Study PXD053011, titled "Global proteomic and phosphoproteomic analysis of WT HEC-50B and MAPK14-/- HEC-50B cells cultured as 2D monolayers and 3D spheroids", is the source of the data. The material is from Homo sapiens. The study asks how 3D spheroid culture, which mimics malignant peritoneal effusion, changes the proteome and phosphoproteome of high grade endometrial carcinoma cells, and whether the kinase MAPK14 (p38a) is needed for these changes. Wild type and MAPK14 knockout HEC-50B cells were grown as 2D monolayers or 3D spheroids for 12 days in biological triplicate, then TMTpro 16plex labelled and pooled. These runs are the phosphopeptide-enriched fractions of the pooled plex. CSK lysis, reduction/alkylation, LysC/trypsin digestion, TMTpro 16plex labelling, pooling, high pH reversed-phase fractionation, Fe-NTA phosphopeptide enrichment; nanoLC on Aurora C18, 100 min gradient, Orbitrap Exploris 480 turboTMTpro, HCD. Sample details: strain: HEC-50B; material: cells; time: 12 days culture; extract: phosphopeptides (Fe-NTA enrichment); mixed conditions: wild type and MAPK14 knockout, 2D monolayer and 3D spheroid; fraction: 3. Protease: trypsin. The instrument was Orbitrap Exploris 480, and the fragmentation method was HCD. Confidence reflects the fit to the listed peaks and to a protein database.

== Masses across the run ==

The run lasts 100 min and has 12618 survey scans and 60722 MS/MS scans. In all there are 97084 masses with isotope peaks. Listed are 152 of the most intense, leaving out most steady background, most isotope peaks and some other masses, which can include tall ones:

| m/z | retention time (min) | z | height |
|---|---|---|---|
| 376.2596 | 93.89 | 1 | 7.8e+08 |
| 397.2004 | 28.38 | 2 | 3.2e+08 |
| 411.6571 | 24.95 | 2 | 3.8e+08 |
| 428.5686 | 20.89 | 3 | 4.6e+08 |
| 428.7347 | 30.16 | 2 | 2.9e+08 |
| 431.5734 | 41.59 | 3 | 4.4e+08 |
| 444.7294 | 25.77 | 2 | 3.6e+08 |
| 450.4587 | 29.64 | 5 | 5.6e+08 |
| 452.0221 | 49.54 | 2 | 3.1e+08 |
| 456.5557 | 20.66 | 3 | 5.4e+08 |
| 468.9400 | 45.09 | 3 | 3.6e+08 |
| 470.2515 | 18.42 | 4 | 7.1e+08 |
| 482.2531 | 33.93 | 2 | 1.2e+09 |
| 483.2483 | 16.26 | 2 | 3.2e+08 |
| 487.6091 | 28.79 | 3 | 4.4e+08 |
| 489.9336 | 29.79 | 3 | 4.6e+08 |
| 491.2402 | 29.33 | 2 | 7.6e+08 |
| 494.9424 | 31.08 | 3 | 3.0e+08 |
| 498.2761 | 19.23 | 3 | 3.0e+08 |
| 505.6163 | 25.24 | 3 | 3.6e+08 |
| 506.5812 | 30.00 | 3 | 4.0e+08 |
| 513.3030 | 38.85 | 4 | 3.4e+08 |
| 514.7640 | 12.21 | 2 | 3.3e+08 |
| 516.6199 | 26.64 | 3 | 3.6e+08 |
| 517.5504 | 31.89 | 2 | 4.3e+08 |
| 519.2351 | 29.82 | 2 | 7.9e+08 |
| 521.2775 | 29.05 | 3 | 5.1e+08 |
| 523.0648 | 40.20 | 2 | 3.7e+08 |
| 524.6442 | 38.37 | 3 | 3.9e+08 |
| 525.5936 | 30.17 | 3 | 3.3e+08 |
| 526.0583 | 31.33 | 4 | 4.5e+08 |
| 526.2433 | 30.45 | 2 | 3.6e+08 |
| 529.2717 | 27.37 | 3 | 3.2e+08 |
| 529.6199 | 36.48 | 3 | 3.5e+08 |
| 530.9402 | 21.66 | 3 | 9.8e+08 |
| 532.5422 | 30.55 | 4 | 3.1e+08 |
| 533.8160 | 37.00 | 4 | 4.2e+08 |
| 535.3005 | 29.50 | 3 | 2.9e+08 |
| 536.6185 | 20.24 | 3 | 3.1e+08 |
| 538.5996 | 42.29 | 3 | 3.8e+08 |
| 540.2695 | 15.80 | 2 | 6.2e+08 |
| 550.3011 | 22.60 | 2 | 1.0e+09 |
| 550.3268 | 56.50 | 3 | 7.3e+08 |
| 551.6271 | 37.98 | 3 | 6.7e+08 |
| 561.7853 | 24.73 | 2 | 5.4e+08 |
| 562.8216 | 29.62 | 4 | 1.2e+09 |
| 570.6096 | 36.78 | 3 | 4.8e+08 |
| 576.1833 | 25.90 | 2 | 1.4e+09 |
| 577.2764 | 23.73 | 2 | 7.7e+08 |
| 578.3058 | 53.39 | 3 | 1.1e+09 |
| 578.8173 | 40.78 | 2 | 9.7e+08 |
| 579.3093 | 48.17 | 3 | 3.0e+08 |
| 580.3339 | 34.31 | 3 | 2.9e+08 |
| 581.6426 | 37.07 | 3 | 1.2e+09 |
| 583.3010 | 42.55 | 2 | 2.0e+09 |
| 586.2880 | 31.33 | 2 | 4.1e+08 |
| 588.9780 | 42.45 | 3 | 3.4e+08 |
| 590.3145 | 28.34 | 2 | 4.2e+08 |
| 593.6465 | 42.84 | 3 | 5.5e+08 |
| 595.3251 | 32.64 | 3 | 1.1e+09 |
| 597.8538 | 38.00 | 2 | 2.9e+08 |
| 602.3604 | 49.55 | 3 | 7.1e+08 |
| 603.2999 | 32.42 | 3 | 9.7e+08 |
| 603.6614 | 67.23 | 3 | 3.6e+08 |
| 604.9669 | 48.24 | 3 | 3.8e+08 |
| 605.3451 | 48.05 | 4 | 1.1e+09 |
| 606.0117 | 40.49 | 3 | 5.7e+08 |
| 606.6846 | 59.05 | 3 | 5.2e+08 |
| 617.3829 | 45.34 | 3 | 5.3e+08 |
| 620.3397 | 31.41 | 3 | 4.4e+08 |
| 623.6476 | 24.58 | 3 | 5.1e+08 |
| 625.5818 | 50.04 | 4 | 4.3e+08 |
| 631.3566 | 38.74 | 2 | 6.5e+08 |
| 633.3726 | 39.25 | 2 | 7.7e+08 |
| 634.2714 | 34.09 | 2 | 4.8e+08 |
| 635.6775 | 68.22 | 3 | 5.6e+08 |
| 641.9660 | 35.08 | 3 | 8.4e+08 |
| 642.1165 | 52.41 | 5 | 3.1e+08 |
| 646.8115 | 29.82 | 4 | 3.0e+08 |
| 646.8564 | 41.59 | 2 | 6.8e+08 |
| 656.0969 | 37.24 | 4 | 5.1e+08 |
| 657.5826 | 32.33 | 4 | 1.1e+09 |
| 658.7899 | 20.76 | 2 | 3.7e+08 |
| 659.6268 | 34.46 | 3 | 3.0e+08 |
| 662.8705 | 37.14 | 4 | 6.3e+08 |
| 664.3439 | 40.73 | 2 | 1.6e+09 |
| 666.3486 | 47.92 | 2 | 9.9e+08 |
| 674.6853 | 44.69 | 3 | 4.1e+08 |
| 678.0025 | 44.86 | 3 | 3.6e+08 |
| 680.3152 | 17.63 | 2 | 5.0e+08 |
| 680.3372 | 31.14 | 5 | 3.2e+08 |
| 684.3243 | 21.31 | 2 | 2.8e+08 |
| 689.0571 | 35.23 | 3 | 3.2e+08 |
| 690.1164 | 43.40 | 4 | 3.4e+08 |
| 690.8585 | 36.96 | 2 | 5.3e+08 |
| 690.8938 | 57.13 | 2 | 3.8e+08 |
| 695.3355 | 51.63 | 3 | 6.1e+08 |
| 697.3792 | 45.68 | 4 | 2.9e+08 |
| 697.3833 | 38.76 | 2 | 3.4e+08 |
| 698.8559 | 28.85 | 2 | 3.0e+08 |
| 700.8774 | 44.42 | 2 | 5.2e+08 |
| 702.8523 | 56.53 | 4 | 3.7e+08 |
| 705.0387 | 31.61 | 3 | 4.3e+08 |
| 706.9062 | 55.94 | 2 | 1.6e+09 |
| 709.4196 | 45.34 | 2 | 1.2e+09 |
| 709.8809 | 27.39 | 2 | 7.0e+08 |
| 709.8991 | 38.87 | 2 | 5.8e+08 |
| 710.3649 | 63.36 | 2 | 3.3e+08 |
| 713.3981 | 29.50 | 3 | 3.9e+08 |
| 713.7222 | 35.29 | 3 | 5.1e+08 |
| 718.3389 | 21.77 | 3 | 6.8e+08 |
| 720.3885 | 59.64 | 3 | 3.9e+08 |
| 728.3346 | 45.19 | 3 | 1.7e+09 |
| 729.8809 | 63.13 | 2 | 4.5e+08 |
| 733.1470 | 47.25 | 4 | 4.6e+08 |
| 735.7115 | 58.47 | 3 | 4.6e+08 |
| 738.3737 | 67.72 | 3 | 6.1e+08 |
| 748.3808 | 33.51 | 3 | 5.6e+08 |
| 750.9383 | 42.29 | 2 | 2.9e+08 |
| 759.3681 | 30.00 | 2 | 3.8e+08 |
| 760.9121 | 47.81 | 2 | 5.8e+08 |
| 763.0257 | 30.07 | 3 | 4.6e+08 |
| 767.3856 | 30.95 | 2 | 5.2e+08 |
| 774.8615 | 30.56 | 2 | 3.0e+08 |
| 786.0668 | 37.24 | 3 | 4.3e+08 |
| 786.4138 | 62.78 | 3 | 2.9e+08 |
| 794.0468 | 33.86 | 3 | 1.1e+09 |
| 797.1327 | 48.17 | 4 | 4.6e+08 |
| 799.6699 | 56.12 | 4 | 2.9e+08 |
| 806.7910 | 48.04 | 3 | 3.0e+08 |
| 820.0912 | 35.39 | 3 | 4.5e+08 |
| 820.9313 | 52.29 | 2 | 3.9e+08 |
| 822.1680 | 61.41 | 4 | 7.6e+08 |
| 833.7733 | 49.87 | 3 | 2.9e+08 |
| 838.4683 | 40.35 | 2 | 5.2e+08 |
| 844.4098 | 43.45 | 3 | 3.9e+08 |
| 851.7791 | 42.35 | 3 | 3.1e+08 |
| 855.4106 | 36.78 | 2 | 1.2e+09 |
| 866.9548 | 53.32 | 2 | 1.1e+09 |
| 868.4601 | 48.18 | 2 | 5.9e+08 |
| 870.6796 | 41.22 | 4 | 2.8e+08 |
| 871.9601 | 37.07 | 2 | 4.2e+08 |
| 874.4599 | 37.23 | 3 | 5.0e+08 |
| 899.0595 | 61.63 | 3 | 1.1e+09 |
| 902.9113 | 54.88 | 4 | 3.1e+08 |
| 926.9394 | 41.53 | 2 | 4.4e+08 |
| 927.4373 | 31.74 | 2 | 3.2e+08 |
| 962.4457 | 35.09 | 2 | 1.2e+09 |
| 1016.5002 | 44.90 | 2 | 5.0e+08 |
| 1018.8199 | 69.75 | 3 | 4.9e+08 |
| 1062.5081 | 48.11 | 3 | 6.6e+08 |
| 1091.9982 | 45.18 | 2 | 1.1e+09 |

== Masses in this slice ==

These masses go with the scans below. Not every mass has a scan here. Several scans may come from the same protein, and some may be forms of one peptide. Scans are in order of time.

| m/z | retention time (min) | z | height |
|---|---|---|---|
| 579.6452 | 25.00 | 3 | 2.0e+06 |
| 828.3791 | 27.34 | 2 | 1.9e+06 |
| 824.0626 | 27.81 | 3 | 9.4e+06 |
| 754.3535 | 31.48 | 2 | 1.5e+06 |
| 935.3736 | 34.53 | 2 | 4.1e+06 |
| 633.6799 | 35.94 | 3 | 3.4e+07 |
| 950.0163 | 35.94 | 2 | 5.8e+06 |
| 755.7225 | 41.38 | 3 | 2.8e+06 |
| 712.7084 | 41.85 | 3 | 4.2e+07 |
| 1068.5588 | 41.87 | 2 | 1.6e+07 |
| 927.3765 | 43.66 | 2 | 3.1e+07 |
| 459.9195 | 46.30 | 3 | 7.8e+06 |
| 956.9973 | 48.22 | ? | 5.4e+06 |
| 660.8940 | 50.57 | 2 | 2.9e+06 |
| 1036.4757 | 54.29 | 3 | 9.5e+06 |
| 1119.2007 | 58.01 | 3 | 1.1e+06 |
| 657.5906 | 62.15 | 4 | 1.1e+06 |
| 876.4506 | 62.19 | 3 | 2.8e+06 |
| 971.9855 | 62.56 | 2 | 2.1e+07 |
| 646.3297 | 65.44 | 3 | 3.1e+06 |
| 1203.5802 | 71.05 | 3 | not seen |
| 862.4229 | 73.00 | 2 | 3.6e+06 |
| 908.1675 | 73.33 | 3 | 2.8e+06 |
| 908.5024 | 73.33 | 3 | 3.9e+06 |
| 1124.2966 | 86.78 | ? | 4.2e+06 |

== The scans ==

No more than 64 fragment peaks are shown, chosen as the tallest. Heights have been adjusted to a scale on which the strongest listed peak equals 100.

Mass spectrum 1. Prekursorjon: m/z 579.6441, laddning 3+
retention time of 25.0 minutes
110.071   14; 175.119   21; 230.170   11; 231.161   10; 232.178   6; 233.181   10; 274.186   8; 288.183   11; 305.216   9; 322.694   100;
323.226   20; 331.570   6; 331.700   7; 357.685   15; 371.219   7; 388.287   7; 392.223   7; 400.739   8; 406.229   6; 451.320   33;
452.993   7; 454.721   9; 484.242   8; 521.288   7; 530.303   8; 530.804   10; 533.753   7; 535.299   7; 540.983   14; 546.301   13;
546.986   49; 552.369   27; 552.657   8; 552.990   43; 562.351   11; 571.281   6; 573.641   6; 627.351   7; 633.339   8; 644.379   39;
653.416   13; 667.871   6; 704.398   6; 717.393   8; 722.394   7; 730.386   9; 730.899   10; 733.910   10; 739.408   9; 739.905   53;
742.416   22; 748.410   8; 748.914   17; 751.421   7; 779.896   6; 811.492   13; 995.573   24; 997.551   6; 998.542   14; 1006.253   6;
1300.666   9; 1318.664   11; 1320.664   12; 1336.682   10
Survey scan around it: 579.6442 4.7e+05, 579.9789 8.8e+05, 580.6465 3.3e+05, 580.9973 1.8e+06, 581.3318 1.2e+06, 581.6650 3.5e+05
Peptide: (tmtpro)-RNS(ph)PSGTTTK(tmtpro) - almost certain, 99%
Peak annotations: 322.694: b3-H3PO4²⁺, 546.986: precursor-H3PO4³⁺, 644.379: b3-H3PO4, 451.320: y1, 552.369: y2, 995.573: y7, 653.416: y3, 811.492: y5, 288.183: b2²⁺, 231.161: b1²⁺, 305.216: tag ion, 454.721: b5-H2O²⁺, 371.219: b4-H3PO4²⁺, 533.753: b7-H2O²⁺, 573.641: precursor-H2O³⁺

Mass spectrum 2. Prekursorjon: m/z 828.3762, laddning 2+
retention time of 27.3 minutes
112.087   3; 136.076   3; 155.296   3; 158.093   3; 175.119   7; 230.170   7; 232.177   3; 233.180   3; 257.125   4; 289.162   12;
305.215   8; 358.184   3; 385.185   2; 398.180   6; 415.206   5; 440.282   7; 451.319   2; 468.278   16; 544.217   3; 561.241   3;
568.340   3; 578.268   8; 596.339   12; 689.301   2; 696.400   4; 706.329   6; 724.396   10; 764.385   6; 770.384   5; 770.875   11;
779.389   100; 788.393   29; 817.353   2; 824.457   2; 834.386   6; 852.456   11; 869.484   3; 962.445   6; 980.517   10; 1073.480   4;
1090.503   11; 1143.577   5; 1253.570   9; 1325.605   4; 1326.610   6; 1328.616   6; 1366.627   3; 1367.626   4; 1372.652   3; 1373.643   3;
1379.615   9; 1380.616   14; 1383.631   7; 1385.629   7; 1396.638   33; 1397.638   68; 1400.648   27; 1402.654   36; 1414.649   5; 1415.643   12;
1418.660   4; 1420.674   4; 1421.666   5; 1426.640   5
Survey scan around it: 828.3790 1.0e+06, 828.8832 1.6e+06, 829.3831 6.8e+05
Peptide: (tmtpro)-YQQQQYGS(ph)GGR - almost certain, 99%
Peak annotations: 779.389: precursor-H3PO4²⁺, 468.278: b1, 289.162: y3, 596.339: b2, 852.456: b4, 1090.503: y10-H3PO4, 980.517: b5, 724.396: b3, 578.268: y6-H3PO4, 305.215: tag ion, 440.282: a1, 175.119: y1, 962.445: y9-H3PO4, 706.329: y7-H3PO4, 834.386: y8-H3PO4, 415.206: y5-H3PO4, 1143.577: b6, 696.400: a3, 158.093: y1-NH3, 358.184: y4-H3PO4, 112.087: R-NH3 immonium, 568.340: a2, 136.076: Y immonium, 824.457: a4, 385.185: int. QQQ

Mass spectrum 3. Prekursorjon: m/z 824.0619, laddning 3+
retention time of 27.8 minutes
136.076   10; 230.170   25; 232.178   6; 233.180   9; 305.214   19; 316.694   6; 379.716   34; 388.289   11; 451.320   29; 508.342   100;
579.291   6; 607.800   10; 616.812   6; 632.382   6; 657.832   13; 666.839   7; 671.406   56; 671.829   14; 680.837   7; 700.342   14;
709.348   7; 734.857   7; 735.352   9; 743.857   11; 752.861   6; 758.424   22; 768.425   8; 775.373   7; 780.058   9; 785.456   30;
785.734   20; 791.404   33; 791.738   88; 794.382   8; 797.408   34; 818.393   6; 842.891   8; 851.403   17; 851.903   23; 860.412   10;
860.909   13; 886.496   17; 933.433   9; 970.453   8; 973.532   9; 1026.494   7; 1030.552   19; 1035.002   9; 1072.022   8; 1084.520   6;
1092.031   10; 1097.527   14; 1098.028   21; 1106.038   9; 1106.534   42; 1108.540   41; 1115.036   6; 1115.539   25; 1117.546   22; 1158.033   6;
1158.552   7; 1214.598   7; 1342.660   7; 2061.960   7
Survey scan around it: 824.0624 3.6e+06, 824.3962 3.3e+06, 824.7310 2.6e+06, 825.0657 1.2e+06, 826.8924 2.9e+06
Peptide: (tmtpro)-GNRGS(ph)GGGGGGGGQGSTNYGK(tmtpro) - almost certain, 99%
Peak annotations: 508.342: y2, 791.738: precursor-H3PO4³⁺+i, 671.406: y3, 379.716: b5-H3PO4²⁺, 791.404: precursor-H3PO4³⁺, 785.456: y4, 451.320: y1, 851.903: b18-H3PO4²⁺+i, 758.424: b5-H3PO4, 1030.552: y7, 305.214: tag ion, 886.496: y5, 851.403: b18-H3PO4²⁺, 700.342: b15-H3PO4²⁺, 671.829: b14-H3PO4²⁺, 743.857: b16-H3PO4²⁺, 607.800: b13-H3PO4²⁺, 136.076: Y immonium, 973.532: y6, 768.425: y4-NH3, 794.382: b17-H3PO4²⁺, 970.453: b7, 1342.660: b14-H3PO4, 1214.598: b13-H3PO4, 818.393: precursor-NH3³⁺, 579.291: b12-H3PO4²⁺, 316.694: b3²⁺, 632.382: b3

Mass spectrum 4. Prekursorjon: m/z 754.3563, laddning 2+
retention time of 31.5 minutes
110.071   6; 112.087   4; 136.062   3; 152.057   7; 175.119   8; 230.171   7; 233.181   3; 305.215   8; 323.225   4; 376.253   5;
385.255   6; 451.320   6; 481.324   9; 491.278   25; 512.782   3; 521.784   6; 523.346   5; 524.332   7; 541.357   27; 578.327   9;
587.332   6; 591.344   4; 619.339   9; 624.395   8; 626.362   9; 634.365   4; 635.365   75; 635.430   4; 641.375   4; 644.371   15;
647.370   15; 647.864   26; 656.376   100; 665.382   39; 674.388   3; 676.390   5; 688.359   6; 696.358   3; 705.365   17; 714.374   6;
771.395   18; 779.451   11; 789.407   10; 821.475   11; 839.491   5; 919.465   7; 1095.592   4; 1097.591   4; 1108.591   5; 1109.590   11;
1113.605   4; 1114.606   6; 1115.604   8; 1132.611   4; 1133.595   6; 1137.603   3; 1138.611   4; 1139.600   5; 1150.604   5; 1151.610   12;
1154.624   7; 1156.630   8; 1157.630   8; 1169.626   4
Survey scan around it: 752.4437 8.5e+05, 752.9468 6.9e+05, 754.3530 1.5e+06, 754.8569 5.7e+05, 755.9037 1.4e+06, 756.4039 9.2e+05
Peptide: (tmtpro)-ADGAS(ph)T(ph)PRLR - almost certain, 99%
Peak annotations: 541.357: y4, 491.278: b2, 705.365: precursor-H3PO4²⁺, 619.339: b4, 305.215: tag ion, 624.395: y5-H3PO4, 175.119: y1, 524.332: y4-NH3, 688.359: b5-H3PO4, 376.253: b1, 523.346: y4-H2O, 591.344: a4, 112.087: R-NH3 immonium

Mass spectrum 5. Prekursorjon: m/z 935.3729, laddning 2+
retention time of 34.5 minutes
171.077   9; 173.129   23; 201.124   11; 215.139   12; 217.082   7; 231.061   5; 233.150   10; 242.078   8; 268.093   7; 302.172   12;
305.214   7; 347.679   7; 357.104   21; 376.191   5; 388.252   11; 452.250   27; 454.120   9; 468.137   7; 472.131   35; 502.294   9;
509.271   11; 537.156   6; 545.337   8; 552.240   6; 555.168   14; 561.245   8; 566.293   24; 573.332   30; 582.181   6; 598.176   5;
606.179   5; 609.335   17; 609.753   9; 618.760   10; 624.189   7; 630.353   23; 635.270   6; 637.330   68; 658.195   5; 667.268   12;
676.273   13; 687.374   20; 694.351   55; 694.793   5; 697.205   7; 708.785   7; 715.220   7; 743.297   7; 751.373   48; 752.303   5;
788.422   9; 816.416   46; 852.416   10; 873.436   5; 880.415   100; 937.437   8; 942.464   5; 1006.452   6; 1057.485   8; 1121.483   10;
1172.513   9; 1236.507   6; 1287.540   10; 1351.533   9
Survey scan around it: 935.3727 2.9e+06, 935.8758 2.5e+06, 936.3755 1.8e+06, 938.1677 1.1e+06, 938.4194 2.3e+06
Peptide: (tmtpro)-M(ox)GGAGGEGS(ph)DDDTSLT - almost certain, 99%
Peak annotations: 880.415: b7, 637.330: b4, 694.351: b5, 751.373: b6, 816.416: b7-CH4SO, 573.332: b4-CH4SO, 452.250: b1, 566.293: b3, 173.129: int. SL-CO, 630.353: b5-CH4SO, 687.374: b6-CH4SO, 609.335: a4, 302.172: y3-H2O, 215.139: y2-H2O, 201.124: int. SL, 509.271: b2, 1121.483: b10-H3PO4, 233.150: y2, 852.416: a7, 502.294: b3-CH4SO, 1351.533: b12-H3PO4, 937.437: b8, 217.082: int. DT, 305.214: tag ion, 1006.452: b9-H3PO4, 1236.507: b11-H3PO4, 873.436: b8-CH4SO, 231.061: int. DD

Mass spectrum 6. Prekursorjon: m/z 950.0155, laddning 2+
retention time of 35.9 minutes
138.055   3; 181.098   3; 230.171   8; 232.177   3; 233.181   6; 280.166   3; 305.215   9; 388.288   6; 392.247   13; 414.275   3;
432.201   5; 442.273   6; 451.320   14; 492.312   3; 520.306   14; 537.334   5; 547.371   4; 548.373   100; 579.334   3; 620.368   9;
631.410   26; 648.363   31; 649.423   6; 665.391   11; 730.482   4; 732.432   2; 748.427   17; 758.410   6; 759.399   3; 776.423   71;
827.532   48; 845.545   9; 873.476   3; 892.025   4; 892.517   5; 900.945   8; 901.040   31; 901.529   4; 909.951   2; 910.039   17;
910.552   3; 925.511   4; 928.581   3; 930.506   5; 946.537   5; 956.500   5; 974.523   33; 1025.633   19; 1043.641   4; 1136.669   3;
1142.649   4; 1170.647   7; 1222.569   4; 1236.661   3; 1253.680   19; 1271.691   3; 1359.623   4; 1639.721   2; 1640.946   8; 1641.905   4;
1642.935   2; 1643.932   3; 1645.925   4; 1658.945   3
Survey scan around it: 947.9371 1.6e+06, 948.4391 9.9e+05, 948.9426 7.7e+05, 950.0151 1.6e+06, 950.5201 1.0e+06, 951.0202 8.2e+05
Peptide: (tmtpro)-SQQQPTPVT(ph)PK(tmtpro) - almost certain, 99%
Peak annotations: 548.373: y2, 776.423: b4, 827.532: y5-H3PO4, 974.523: b6, 648.363: b3, 631.410: y3-H3PO4, 1025.633: y7-H3PO4, 1253.680: b9-H3PO4, 748.427: a4, 520.306: b2, 451.320: y1, 392.247: b1, 620.368: a3, 305.215: tag ion, 1170.647: b8, 758.410: b4-H2O, 925.511: y5, 730.482: y4-H3PO4, 1142.649: a8, 928.581: y6-H3PO4, 873.476: b5, 492.312: a2, 759.399: b4-NH3

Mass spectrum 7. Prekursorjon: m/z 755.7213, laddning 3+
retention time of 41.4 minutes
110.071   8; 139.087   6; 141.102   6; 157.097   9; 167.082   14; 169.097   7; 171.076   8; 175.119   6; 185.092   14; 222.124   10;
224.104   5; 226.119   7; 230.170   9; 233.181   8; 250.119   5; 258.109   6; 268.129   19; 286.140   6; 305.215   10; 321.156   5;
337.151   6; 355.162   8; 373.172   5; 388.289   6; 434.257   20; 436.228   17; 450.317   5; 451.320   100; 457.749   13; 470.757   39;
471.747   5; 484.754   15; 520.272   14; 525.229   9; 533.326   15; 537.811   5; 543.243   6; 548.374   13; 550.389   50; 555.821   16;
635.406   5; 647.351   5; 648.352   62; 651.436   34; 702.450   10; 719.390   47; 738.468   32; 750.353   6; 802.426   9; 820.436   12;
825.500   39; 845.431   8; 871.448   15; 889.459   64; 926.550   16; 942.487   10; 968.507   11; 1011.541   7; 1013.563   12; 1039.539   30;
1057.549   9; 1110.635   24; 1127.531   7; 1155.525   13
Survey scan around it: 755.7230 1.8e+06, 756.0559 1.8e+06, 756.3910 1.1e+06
Peptide: (tmtpro)-EVDATS(ph)PAPSTSSTVK(tmtpro) - almost certain, 99%
Peak annotations: 451.320: y1, 889.459: b6-H3PO4, 648.352: b3, 550.389: y2, 719.390: b4, 825.500: y5, 651.436: y3, 738.468: y4, 1110.635: y8, 434.257: b1, 926.550: y6, 555.821: y8²⁺, 533.326: b2, 185.092: int. PS, 167.082: int. PS-H2O, 1155.525: b8, 820.436: b5, 305.215: tag ion, 157.097: int. PS-CO, 802.426: b5-H2O, 1057.549: b8-H3PO4, 169.097: int. PA, 1127.531: a8, 141.102: int. PA-CO, 286.140: int. VDA, 373.172: int. PSTS

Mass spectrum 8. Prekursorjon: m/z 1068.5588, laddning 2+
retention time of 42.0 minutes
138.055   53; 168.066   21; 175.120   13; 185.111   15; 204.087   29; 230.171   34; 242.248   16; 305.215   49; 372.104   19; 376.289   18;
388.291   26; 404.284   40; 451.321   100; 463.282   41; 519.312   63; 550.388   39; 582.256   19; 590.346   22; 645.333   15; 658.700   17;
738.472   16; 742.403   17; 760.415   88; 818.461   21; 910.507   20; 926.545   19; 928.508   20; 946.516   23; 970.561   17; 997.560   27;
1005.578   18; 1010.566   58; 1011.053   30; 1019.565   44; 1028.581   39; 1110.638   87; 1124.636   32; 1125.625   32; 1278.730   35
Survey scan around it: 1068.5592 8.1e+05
Compared with scan 7, the neutral mass is about 129.04 Da lighter. The peaks in common include scan 7's y1, y2, y4, y6 and y8. Moved by the same mass: that scan's b2 to 404.284 (b1 here), b3 to 519.312 (b2 here), b4 to 590.346 (b3 here).
Peptide: (tmtpro)-VDATS(ph)PAPSTSSTVK(tmtpro) - highly likely, 85%; else (tmtpro)-VDAT(ph)SPAPSTSSTVK(tmtpro) - less likely, 10%
Peak annotations (first sequence): 451.321: y1, 760.415: b5-H3PO4, 1110.638: y8, 519.312: b2, 305.215: tag ion, 1019.565: precursor-H3PO4²⁺, 404.284: b1, 550.388: y2, 1278.730: y10, 590.346: b3, 928.508: b7-H3PO4, 926.545: y6, 376.289: a1, 738.472: y4

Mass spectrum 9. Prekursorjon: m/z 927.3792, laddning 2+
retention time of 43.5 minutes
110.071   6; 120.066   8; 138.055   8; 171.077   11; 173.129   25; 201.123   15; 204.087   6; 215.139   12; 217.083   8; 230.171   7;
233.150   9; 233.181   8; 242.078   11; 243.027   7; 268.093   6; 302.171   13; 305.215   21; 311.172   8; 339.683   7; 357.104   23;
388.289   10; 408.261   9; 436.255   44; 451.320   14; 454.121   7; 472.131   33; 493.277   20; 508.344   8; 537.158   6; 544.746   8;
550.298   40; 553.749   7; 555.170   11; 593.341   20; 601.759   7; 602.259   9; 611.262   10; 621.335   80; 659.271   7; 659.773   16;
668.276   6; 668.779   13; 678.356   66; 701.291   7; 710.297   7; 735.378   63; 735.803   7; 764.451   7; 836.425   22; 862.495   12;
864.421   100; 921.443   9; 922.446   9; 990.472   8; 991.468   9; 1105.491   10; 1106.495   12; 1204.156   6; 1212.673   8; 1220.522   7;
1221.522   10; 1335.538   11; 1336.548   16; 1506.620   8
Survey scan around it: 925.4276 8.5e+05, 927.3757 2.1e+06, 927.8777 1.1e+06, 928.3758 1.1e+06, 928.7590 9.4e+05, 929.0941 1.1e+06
Relative to scan 5, the neutral mass is about 15.99 Da lighter. Recurring here: scan 5's y2. Shifted by that mass: that scan's b1 to 436.255, b2 to 493.277, b3 to 550.298, b4 to 621.335, b5 to 678.356.
Peptide: (tmtpro)-MGGAGGEGS(ph)DDDTSLT - highly likely, 95%
Peak annotations: 864.421: b7, 621.335: b4, 678.356: b5, 735.378: b6, 436.255: b1, 550.298: b3, 173.129: int. SL-CO, 836.425: a7, 305.215: tag ion, 593.341: a4, 493.277: b2, 1336.548: b12-H3PO4+i, 201.123: int. SL, 302.171: y3-H2O, 1106.495: b10-H3PO4+i, 215.139: y2-H2O, 1335.538: b12-H3PO4, 1221.522: b11-H3PO4+i, 1105.491: b10-H3PO4, 991.468: b9-H3PO4+i, 408.261: a1, 922.446: b8+i, 921.443: b8, 233.150: y2, 217.083: int. DT, 120.066: y1, 990.472: b9-H3PO4, 1220.522: b11-H3PO4

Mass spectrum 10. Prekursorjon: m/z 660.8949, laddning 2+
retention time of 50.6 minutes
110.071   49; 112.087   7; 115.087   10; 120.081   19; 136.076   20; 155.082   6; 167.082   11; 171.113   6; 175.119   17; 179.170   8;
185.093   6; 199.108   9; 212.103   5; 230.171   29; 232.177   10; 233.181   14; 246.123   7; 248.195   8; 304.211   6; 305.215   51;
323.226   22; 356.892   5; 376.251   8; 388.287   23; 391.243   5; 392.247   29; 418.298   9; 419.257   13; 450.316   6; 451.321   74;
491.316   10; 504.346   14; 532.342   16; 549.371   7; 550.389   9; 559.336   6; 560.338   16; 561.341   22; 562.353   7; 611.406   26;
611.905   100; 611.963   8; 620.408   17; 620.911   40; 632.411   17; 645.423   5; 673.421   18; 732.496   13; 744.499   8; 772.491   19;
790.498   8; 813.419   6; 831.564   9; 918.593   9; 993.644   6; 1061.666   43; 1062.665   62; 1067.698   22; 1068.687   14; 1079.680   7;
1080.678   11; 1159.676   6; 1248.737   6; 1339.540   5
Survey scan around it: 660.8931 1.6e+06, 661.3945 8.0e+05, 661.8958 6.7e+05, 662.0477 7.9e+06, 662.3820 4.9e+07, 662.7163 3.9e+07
Peptide: none found

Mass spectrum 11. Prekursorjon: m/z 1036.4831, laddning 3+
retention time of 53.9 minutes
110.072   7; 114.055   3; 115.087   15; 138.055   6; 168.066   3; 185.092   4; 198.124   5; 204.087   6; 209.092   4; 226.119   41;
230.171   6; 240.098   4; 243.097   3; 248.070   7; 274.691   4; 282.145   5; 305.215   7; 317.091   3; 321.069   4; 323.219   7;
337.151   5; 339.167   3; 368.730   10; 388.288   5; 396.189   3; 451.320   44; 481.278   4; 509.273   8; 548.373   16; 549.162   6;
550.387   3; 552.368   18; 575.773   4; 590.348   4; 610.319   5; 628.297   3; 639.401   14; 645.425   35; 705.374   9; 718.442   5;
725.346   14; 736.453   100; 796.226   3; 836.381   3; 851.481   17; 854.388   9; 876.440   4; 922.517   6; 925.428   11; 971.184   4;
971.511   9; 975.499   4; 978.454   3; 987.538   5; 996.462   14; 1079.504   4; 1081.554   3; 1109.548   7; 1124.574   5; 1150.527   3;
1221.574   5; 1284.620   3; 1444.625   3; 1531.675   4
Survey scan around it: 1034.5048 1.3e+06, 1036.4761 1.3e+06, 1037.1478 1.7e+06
Peptide: (ac)-AEPQPPSGGLTDEAALSC(cam)C(cam)SDADPSTK(tmtpro) - highly likely, 90%
Peak annotations: 736.453: y4, 451.320: y1, 552.368: y2, 851.481: y5, 639.401: y3, 368.730: y4²⁺, 509.273: int. PPSGGL, 305.215: tag ion, 922.517: y6, 1124.574: y8, 282.145: int. PPS, 718.442: y4-H2O, 1531.675: y11, 114.055: b1, 243.097: b2, 339.167: int. PPSG, 396.189: int. PPSGG, 1444.625: y10

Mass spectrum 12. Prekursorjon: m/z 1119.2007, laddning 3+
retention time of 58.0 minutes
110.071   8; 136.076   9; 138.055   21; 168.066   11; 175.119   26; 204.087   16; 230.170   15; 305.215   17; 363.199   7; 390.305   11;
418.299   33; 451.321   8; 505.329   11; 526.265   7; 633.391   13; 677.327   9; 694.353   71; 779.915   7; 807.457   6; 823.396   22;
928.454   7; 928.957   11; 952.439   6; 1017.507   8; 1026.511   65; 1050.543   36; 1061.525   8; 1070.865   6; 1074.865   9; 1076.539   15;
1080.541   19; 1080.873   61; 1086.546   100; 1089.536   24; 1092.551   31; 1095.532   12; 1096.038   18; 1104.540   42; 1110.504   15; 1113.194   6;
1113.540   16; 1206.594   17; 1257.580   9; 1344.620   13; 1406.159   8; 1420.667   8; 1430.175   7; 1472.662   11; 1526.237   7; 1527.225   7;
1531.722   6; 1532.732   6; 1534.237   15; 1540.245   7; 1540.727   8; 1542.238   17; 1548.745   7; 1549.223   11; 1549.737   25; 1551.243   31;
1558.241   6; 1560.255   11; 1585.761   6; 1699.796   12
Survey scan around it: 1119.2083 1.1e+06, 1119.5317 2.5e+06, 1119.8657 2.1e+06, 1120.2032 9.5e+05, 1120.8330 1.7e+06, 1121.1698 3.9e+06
Peptide: (tmtpro)-LSQSSQDSS(ph)PVRNLQSFGTEEPAYSTR - highly likely, 95%
Peak annotations: 1086.546: precursor-H3PO4³⁺, 694.353: y6, 1026.511: y18²⁺, 1104.540: y20-H3PO4²⁺, 1050.543: b7, 418.299: b1, 175.119: y1, 823.396: y7, 1206.594: b9-H3PO4, 305.215: tag ion, 1542.238: b26-H3PO4²⁺, 1110.504: y10, 633.391: b3, 1344.620: y12, 1699.796: y15, 928.957: y16²⁺+i, 505.329: b2, 1472.662: y13, 390.305: a1, 677.327: y6-NH3, 1257.580: y11, 136.076: Y immonium, 1017.507: y18-H2O²⁺, 1420.667: y26-H3PO4²⁺, 1540.727: b25²⁺, 928.454: y16²⁺, 526.265: y4, 779.915: b12-H3PO4²⁺, 363.199: y3, 1585.761: y14, 952.439: y8, 807.457: b5, 1113.194: precursor-H2O³⁺, 1531.722: b25-H2O²⁺

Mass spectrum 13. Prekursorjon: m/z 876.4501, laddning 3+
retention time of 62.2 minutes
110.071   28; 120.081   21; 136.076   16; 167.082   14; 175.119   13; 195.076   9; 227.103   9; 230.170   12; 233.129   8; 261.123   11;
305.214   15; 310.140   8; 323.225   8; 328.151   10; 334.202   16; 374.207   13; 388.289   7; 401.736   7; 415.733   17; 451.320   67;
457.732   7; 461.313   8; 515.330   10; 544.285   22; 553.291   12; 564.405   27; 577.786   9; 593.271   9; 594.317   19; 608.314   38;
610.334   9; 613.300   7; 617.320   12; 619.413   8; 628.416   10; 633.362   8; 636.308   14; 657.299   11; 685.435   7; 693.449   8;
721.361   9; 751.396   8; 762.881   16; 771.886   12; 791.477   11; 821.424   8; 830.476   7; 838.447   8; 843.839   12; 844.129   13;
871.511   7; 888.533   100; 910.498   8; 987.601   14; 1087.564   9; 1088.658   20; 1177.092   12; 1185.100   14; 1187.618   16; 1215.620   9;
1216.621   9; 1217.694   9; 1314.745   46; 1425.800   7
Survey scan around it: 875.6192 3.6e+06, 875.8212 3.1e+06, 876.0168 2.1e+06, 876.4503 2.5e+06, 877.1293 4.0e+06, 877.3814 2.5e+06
Peptide: (tmtpro)-RHS(ph)YAGEQPETVPYLLLNR - almost certain, 99%
Peak annotations: 888.533: y7, 1314.745: y11, 608.314: b8-H3PO4²⁺, 110.071: H immonium, 544.285: b7-H3PO4²⁺, 1088.658: y9, 415.733: b4-H3PO4²⁺, 334.202: b3-H3PO4²⁺, 136.076: Y immonium, 305.214: tag ion, 987.601: y8, 374.207: int. PYL, 175.119: y1, 771.886: b11-H3PO4²⁺, 657.299: b8²⁺, 261.123: int. PY, 791.477: y6, 328.151: int. PET, 628.416: y5, 515.330: y4, 1216.621: b8-H3PO4+i, 1087.564: b7-H3PO4, 1215.620: b8-H3PO4, 227.103: int. PE, 593.271: b7²⁺, 1217.694: y10, 721.361: b10-H3PO4²⁺, 821.424: b12-H3PO4²⁺, 233.129: int. PY-CO, 310.140: int. PET-H2O, 461.313: b1, 871.511: y7-NH3

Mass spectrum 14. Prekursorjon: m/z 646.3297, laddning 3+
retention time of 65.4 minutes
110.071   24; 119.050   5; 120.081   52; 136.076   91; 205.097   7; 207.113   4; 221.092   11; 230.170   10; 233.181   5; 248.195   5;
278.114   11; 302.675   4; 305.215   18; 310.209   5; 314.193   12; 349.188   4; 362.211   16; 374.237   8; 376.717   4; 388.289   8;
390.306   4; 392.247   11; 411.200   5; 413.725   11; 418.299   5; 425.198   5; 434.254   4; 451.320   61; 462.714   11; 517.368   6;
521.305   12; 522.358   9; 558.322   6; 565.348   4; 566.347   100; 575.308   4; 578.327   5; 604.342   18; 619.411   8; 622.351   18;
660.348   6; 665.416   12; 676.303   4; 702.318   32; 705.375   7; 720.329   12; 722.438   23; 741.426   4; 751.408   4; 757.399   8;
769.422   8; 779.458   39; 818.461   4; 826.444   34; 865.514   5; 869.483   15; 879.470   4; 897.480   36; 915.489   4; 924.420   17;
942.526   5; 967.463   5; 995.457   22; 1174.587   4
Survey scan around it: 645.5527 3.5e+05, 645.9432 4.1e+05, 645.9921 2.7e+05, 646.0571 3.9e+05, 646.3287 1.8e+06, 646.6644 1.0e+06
Peptide: (tmtpro)-S(ph)FTFGAYGGVDK(tmtpro) - more likely than not, 70%; else (tmtpro)-SFT(ph)FGAYGGVDK(tmtpro) - less likely, 30%
Peak annotations (first sequence): 566.347: y2, 136.076: Y immonium, 451.320: y1, 120.081: F immonium, 779.458: y5, 897.480: b6-H3PO4, 826.444: b5-H3PO4, 702.318: b3-H2O, 722.438: y4, 995.457: b6, 305.215: tag ion, 622.351: b3-H3PO4, 924.420: b5, 720.329: b3, 521.305: b2-H3PO4, 665.416: y3, 221.092: int. YG, 278.114: int. YGG, 769.422: b4-H3PO4, 205.097: int. FG, 967.463: a6, 942.526: y6, 1174.587: b9-H3PO4

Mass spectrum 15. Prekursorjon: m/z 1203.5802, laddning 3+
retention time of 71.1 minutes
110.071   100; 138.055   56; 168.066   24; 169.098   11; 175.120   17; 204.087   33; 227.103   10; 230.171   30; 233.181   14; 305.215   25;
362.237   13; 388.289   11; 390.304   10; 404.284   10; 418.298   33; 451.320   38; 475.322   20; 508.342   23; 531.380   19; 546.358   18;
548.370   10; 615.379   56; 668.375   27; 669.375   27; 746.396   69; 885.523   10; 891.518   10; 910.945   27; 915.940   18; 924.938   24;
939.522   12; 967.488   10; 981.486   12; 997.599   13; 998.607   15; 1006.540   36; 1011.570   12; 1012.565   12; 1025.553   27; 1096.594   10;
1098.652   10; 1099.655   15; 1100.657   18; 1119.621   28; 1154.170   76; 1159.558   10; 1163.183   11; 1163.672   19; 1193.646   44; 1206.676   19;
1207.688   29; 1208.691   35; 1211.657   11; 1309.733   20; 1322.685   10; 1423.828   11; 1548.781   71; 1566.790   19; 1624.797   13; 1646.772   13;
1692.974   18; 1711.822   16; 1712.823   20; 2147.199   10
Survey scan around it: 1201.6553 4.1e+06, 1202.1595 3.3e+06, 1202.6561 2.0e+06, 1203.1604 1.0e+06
Peptide: (tmtpro)-LLGSSEDLSSDSESHLPEEPAPLS(ph)PQQAFR with an M+1 precursor - almost certain, 99%
Peak annotations: 110.071: H immonium, 1548.781: y14-H3PO4, 746.396: y6, 1193.646: y11-H3PO4, 1006.540: b7, 1208.691: b9+2i, 418.298: b1, 1207.688: b9+i, 1119.621: b8, 1025.553: y9-H3PO4, 305.215: tag ion, 924.938: b15²⁺, 1712.823: b14+i, 531.380: b2, 1206.676: b9, 915.940: b15-H2O²⁺, 175.120: y1, 1711.822: b14, 1624.797: b13, 1646.772: y14, 981.486: b16²⁺, 169.098: int. PA, 891.518: b6, 1096.594: y10-H3PO4, 390.304: a1, 1322.685: y12-H3PO4, 227.103: int. PE

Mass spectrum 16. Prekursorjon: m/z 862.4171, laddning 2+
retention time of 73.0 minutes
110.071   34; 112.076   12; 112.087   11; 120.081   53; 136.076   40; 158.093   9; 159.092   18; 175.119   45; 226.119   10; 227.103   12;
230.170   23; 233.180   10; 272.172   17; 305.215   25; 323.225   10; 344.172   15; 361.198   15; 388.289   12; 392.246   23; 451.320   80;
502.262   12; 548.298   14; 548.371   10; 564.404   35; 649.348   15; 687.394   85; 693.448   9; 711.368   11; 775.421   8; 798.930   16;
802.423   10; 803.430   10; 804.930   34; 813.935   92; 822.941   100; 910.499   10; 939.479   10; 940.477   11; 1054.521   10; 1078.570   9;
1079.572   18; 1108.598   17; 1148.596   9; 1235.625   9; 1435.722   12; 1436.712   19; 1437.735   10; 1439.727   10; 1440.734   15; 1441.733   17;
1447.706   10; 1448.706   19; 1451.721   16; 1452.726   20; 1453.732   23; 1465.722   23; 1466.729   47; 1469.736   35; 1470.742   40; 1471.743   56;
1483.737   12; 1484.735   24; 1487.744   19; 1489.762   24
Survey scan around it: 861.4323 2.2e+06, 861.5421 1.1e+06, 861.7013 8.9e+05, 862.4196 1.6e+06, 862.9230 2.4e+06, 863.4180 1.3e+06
Peptide: (tmtpro)-SSS(ph)YLDNLVWR - about even, 60%; else (tmtpro)-SS(ph)SYLDNLVWR - less likely, 30%
Peak annotations (first sequence): 687.394: y5, 175.119: y1, 136.076: Y immonium, 305.215: tag ion, 392.246: b1, 159.092: W immonium, 344.172: y2-NH3, 361.198: y2, 548.298: b3-H3PO4, 711.368: b4-H3PO4, 112.087: R-NH3 immonium, 940.477: b6-H3PO4+i, 939.479: b6-H3PO4, 803.430: y6+i, 802.423: y6, 1078.570: y8, 158.093: y1-NH3

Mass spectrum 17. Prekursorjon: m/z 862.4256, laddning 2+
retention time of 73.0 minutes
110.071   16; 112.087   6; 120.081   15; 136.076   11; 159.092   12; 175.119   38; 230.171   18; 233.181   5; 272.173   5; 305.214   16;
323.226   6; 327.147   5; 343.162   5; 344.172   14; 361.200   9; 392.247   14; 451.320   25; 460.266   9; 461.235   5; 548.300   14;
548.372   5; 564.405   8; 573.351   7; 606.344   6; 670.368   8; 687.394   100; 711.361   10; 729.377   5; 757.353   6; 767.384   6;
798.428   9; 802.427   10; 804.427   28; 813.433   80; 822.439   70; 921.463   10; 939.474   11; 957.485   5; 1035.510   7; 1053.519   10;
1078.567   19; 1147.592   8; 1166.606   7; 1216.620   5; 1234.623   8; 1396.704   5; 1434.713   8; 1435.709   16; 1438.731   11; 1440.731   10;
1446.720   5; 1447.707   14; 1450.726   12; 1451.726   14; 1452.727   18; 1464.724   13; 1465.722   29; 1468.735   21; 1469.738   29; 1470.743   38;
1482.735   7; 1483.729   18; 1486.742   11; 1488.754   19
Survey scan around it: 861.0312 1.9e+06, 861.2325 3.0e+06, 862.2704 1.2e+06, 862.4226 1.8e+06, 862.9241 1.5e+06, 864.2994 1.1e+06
Peptide: (tmtpro)-SSS(ph)YLDNLVWR - highly likely, 85%; else (tmtpro)-SS(ph)SYLDNLVWR - less likely, 10%
Peak annotations (first sequence): 687.394: y5, 813.433: precursor-H3PO4²⁺, 175.119: y1, 1078.567: y8, 305.214: tag ion, 548.300: b3-H3PO4, 344.172: y2-NH3, 392.247: b1, 159.092: W immonium, 939.474: b6-H3PO4, 136.076: Y immonium, 711.361: b4-H3PO4, 802.427: y6, 1053.519: b7-H3PO4, 361.200: y2, 460.266: y3, 1234.623: y10-H3PO4, 670.368: y5-NH3, 1147.592: y9-H3PO4, 573.351: y4, 1166.606: b8-H3PO4, 112.087: R-NH3 immonium, 343.162: int. LDN

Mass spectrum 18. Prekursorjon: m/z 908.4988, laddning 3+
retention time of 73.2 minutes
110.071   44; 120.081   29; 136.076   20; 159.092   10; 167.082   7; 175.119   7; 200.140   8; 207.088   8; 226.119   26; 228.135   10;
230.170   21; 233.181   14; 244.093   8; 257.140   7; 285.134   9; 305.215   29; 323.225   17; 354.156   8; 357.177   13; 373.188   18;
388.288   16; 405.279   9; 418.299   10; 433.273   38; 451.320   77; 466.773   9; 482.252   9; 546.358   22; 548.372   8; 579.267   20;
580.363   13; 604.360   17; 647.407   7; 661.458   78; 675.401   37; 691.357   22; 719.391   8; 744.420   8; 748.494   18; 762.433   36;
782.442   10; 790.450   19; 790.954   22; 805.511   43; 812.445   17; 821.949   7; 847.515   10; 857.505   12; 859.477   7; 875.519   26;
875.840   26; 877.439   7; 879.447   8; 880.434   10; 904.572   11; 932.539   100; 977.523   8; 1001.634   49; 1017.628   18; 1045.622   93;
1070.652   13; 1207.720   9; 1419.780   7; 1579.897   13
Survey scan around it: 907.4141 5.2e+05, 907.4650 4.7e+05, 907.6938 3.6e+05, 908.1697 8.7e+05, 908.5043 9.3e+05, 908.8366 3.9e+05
Peptide: (tmtpro)-QLESIGIPQFHS(ph)PVGSPLK(tmtpro) with an M+1 precursor - almost certain, 99%
Peak annotations: 932.539: b6, 1045.622: b7, 661.458: y3, 451.320: y1, 1001.634: y7, 110.071: H immonium, 805.511: y5, 433.273: b1, 675.401: b3, 762.433: b4, 120.081: F immonium, 305.215: tag ion, 875.519: b5, 226.119: int. PQ, 790.954: y12-H3PO4²⁺+i, 546.358: b2, 790.450: y12-H3PO4²⁺, 373.188: int. PQF, 748.494: y4, 1017.628: a7, 604.360: y9-H3PO4²⁺, 812.445: b12-H3PO4²⁺, 1579.897: y12-H3PO4, 1070.652: y8-H3PO4, 857.505: b5-H2O, 904.572: y6, 1207.720: y9-H3PO4, 285.134: int. FH, 405.279: a1, 744.420: b4-H2O, 647.407: a3, 257.140: int. FH-CO

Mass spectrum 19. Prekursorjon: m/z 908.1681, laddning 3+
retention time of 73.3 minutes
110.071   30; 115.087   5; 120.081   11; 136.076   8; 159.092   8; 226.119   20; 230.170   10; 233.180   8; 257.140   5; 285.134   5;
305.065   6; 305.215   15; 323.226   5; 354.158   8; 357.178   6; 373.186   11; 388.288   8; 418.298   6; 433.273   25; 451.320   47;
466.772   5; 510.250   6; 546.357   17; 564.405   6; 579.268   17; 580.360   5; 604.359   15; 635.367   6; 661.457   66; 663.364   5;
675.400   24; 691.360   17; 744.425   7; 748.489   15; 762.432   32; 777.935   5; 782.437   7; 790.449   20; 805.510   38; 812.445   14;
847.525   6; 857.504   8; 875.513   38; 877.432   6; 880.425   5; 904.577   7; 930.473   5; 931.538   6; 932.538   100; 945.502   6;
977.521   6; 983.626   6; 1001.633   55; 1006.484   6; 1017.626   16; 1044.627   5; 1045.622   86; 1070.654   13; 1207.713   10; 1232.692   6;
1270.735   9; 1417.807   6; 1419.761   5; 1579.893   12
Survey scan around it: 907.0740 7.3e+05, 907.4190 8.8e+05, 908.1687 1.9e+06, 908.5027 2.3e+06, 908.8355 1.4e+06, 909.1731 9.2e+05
Peptide: (tmtpro)-QLESIGIPQFHS(ph)PVGSPLK(tmtpro) - almost certain, 99%
Peak annotations: 932.538: b6, 1045.622: b7, 661.457: y3, 1001.633: y7, 451.320: y1, 805.510: y5, 875.513: b5, 762.432: b4, 110.071: H immonium, 433.273: b1, 675.400: b3, 790.449: y12-H3PO4²⁺, 226.119: int. PQ, 546.357: b2, 1017.626: a7, 604.359: y9-H3PO4²⁺, 305.215: tag ion, 748.489: y4, 812.445: b12-H3PO4²⁺, 1070.654: y8-H3PO4, 1579.893: y12-H3PO4, 120.081: F immonium, 373.186: int. PQF, 1207.713: y9-H3PO4, 1270.735: b9, 857.504: b5-H2O, 744.425: b4-H2O, 904.577: y6, 847.525: a5, 983.626: y7-H2O, 1417.807: b10, 564.405: y2, 305.065: int. HS(ph), 285.134: int. FH, 257.140: int. FH-CO, 777.935: b11²⁺

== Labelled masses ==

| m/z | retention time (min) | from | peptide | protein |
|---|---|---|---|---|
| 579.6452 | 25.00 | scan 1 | (tmtpro)-RNS(ph)PSGTTTK(tmtpro) | FAM83B |
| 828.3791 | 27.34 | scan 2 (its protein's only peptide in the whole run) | (tmtpro)-YQQQQYGS(ph)GGR | HNRNPAB (or a close relative) (rests on one peptide) |
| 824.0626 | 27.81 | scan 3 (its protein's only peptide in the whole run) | (tmtpro)-GNRGS(ph)GGGGGGGGQGSTNYGK(tmtpro) | HNRNPAB (rests on one peptide) |
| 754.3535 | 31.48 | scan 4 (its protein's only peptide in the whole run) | (tmtpro)-ADGAS(ph)T(ph)PRLR | FZD6 (rests on one peptide) |
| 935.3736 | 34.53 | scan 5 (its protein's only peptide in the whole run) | (tmtpro)-M(ox)GGAGGEGS(ph)DDDTSLT | STARD10 (rests on one peptide) |
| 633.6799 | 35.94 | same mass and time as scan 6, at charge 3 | (tmtpro)-SQQQPTPVT(ph)PK(tmtpro) | KAT7 |
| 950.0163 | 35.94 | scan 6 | (tmtpro)-SQQQPTPVT(ph)PK(tmtpro) | KAT7 |
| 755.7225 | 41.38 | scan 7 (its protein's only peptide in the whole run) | (tmtpro)-EVDATS(ph)PAPSTSSTVK(tmtpro) | IFI16 (rests on one peptide) |
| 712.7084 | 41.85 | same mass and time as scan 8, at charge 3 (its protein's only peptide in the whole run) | (tmtpro)-VDATS(ph)PAPSTSSTVK(tmtpro) (site uncertain) | IFI16 (rests on one peptide) |
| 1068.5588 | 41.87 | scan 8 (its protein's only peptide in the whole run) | (tmtpro)-VDATS(ph)PAPSTSSTVK(tmtpro) (site uncertain) | IFI16 (rests on one peptide) |
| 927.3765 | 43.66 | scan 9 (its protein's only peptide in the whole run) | (tmtpro)-MGGAGGEGS(ph)DDDTSLT | STARD10 (rests on one peptide) |
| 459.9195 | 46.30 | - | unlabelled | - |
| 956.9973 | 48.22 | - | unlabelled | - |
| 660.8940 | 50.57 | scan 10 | unlabelled | - |
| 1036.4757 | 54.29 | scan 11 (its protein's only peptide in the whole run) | (ac)-AEPQPPSGGLTDEAALSC(cam)C(cam)SDADPSTK(tmtpro) | GLO1 (rests on one peptide) |
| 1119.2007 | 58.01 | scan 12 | (tmtpro)-LSQSSQDSS(ph)PVRNLQSFGTEEPAYSTR | KAT7 |
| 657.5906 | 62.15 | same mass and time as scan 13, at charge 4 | (tmtpro)-RHS(ph)YAGEQPETVPYLLLNR | FAM83B |
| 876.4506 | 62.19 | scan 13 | (tmtpro)-RHS(ph)YAGEQPETVPYLLLNR | FAM83B |
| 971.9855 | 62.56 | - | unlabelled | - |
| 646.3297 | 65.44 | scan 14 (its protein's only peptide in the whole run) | (tmtpro)-S(ph)FTFGAYGGVDK(tmtpro) (site uncertain) | RAP1GAP (rests on one peptide) |
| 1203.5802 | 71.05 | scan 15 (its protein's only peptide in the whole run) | (tmtpro)-LLGSSEDLSSDSESHLPEEPAPLS(ph)PQQAFR with an M+1 precursor | TBC1D1 (rests on one peptide) |
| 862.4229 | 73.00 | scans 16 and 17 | (tmtpro)-SSS(ph)YLDNLVWR (site uncertain) | MAPK6 |
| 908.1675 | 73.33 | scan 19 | (tmtpro)-QLESIGIPQFHS(ph)PVGSPLK(tmtpro) | MAPK6 |
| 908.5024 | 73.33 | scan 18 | (tmtpro)-QLESIGIPQFHS(ph)PVGSPLK(tmtpro) with an M+1 precursor | MAPK6 |
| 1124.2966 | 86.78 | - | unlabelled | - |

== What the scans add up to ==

- Scans 1 and 13: 2 peptides of Protein FAM83B (FAM83B, Q5T0W9). These scans cover residues 386-404 and 727-736 of its 1011 residues.
- Scans 2 and 3: 2 peptides of Isoform 3 of Heterogeneous nuclear ribonucleoprotein A/B (HNRNPAB, Q99729-3). These scans cover residues 235-245 and 251-271 of its 285 residues. 1 of the peptides could also come from a close relative.
- Scans 6 and 12: 2 peptides of Histone acetyltransferase KAT7 (KAT7, O95251). These scans cover residues 49-75 and 80-90 of its 611 residues.
- Scans 7 and 8: 2 peptides of Gamma-interferon-inducible protein 16 (IFI16, Q16666). These scans cover residues 101-116 of its 785 residues.
- Scans 16, 17, 18 and 19: 2 peptides of Mitogen-activated protein kinase 6 (MAPK6, Q16659). These scans cover residues 450-460 and 673-691 of its 721 residues.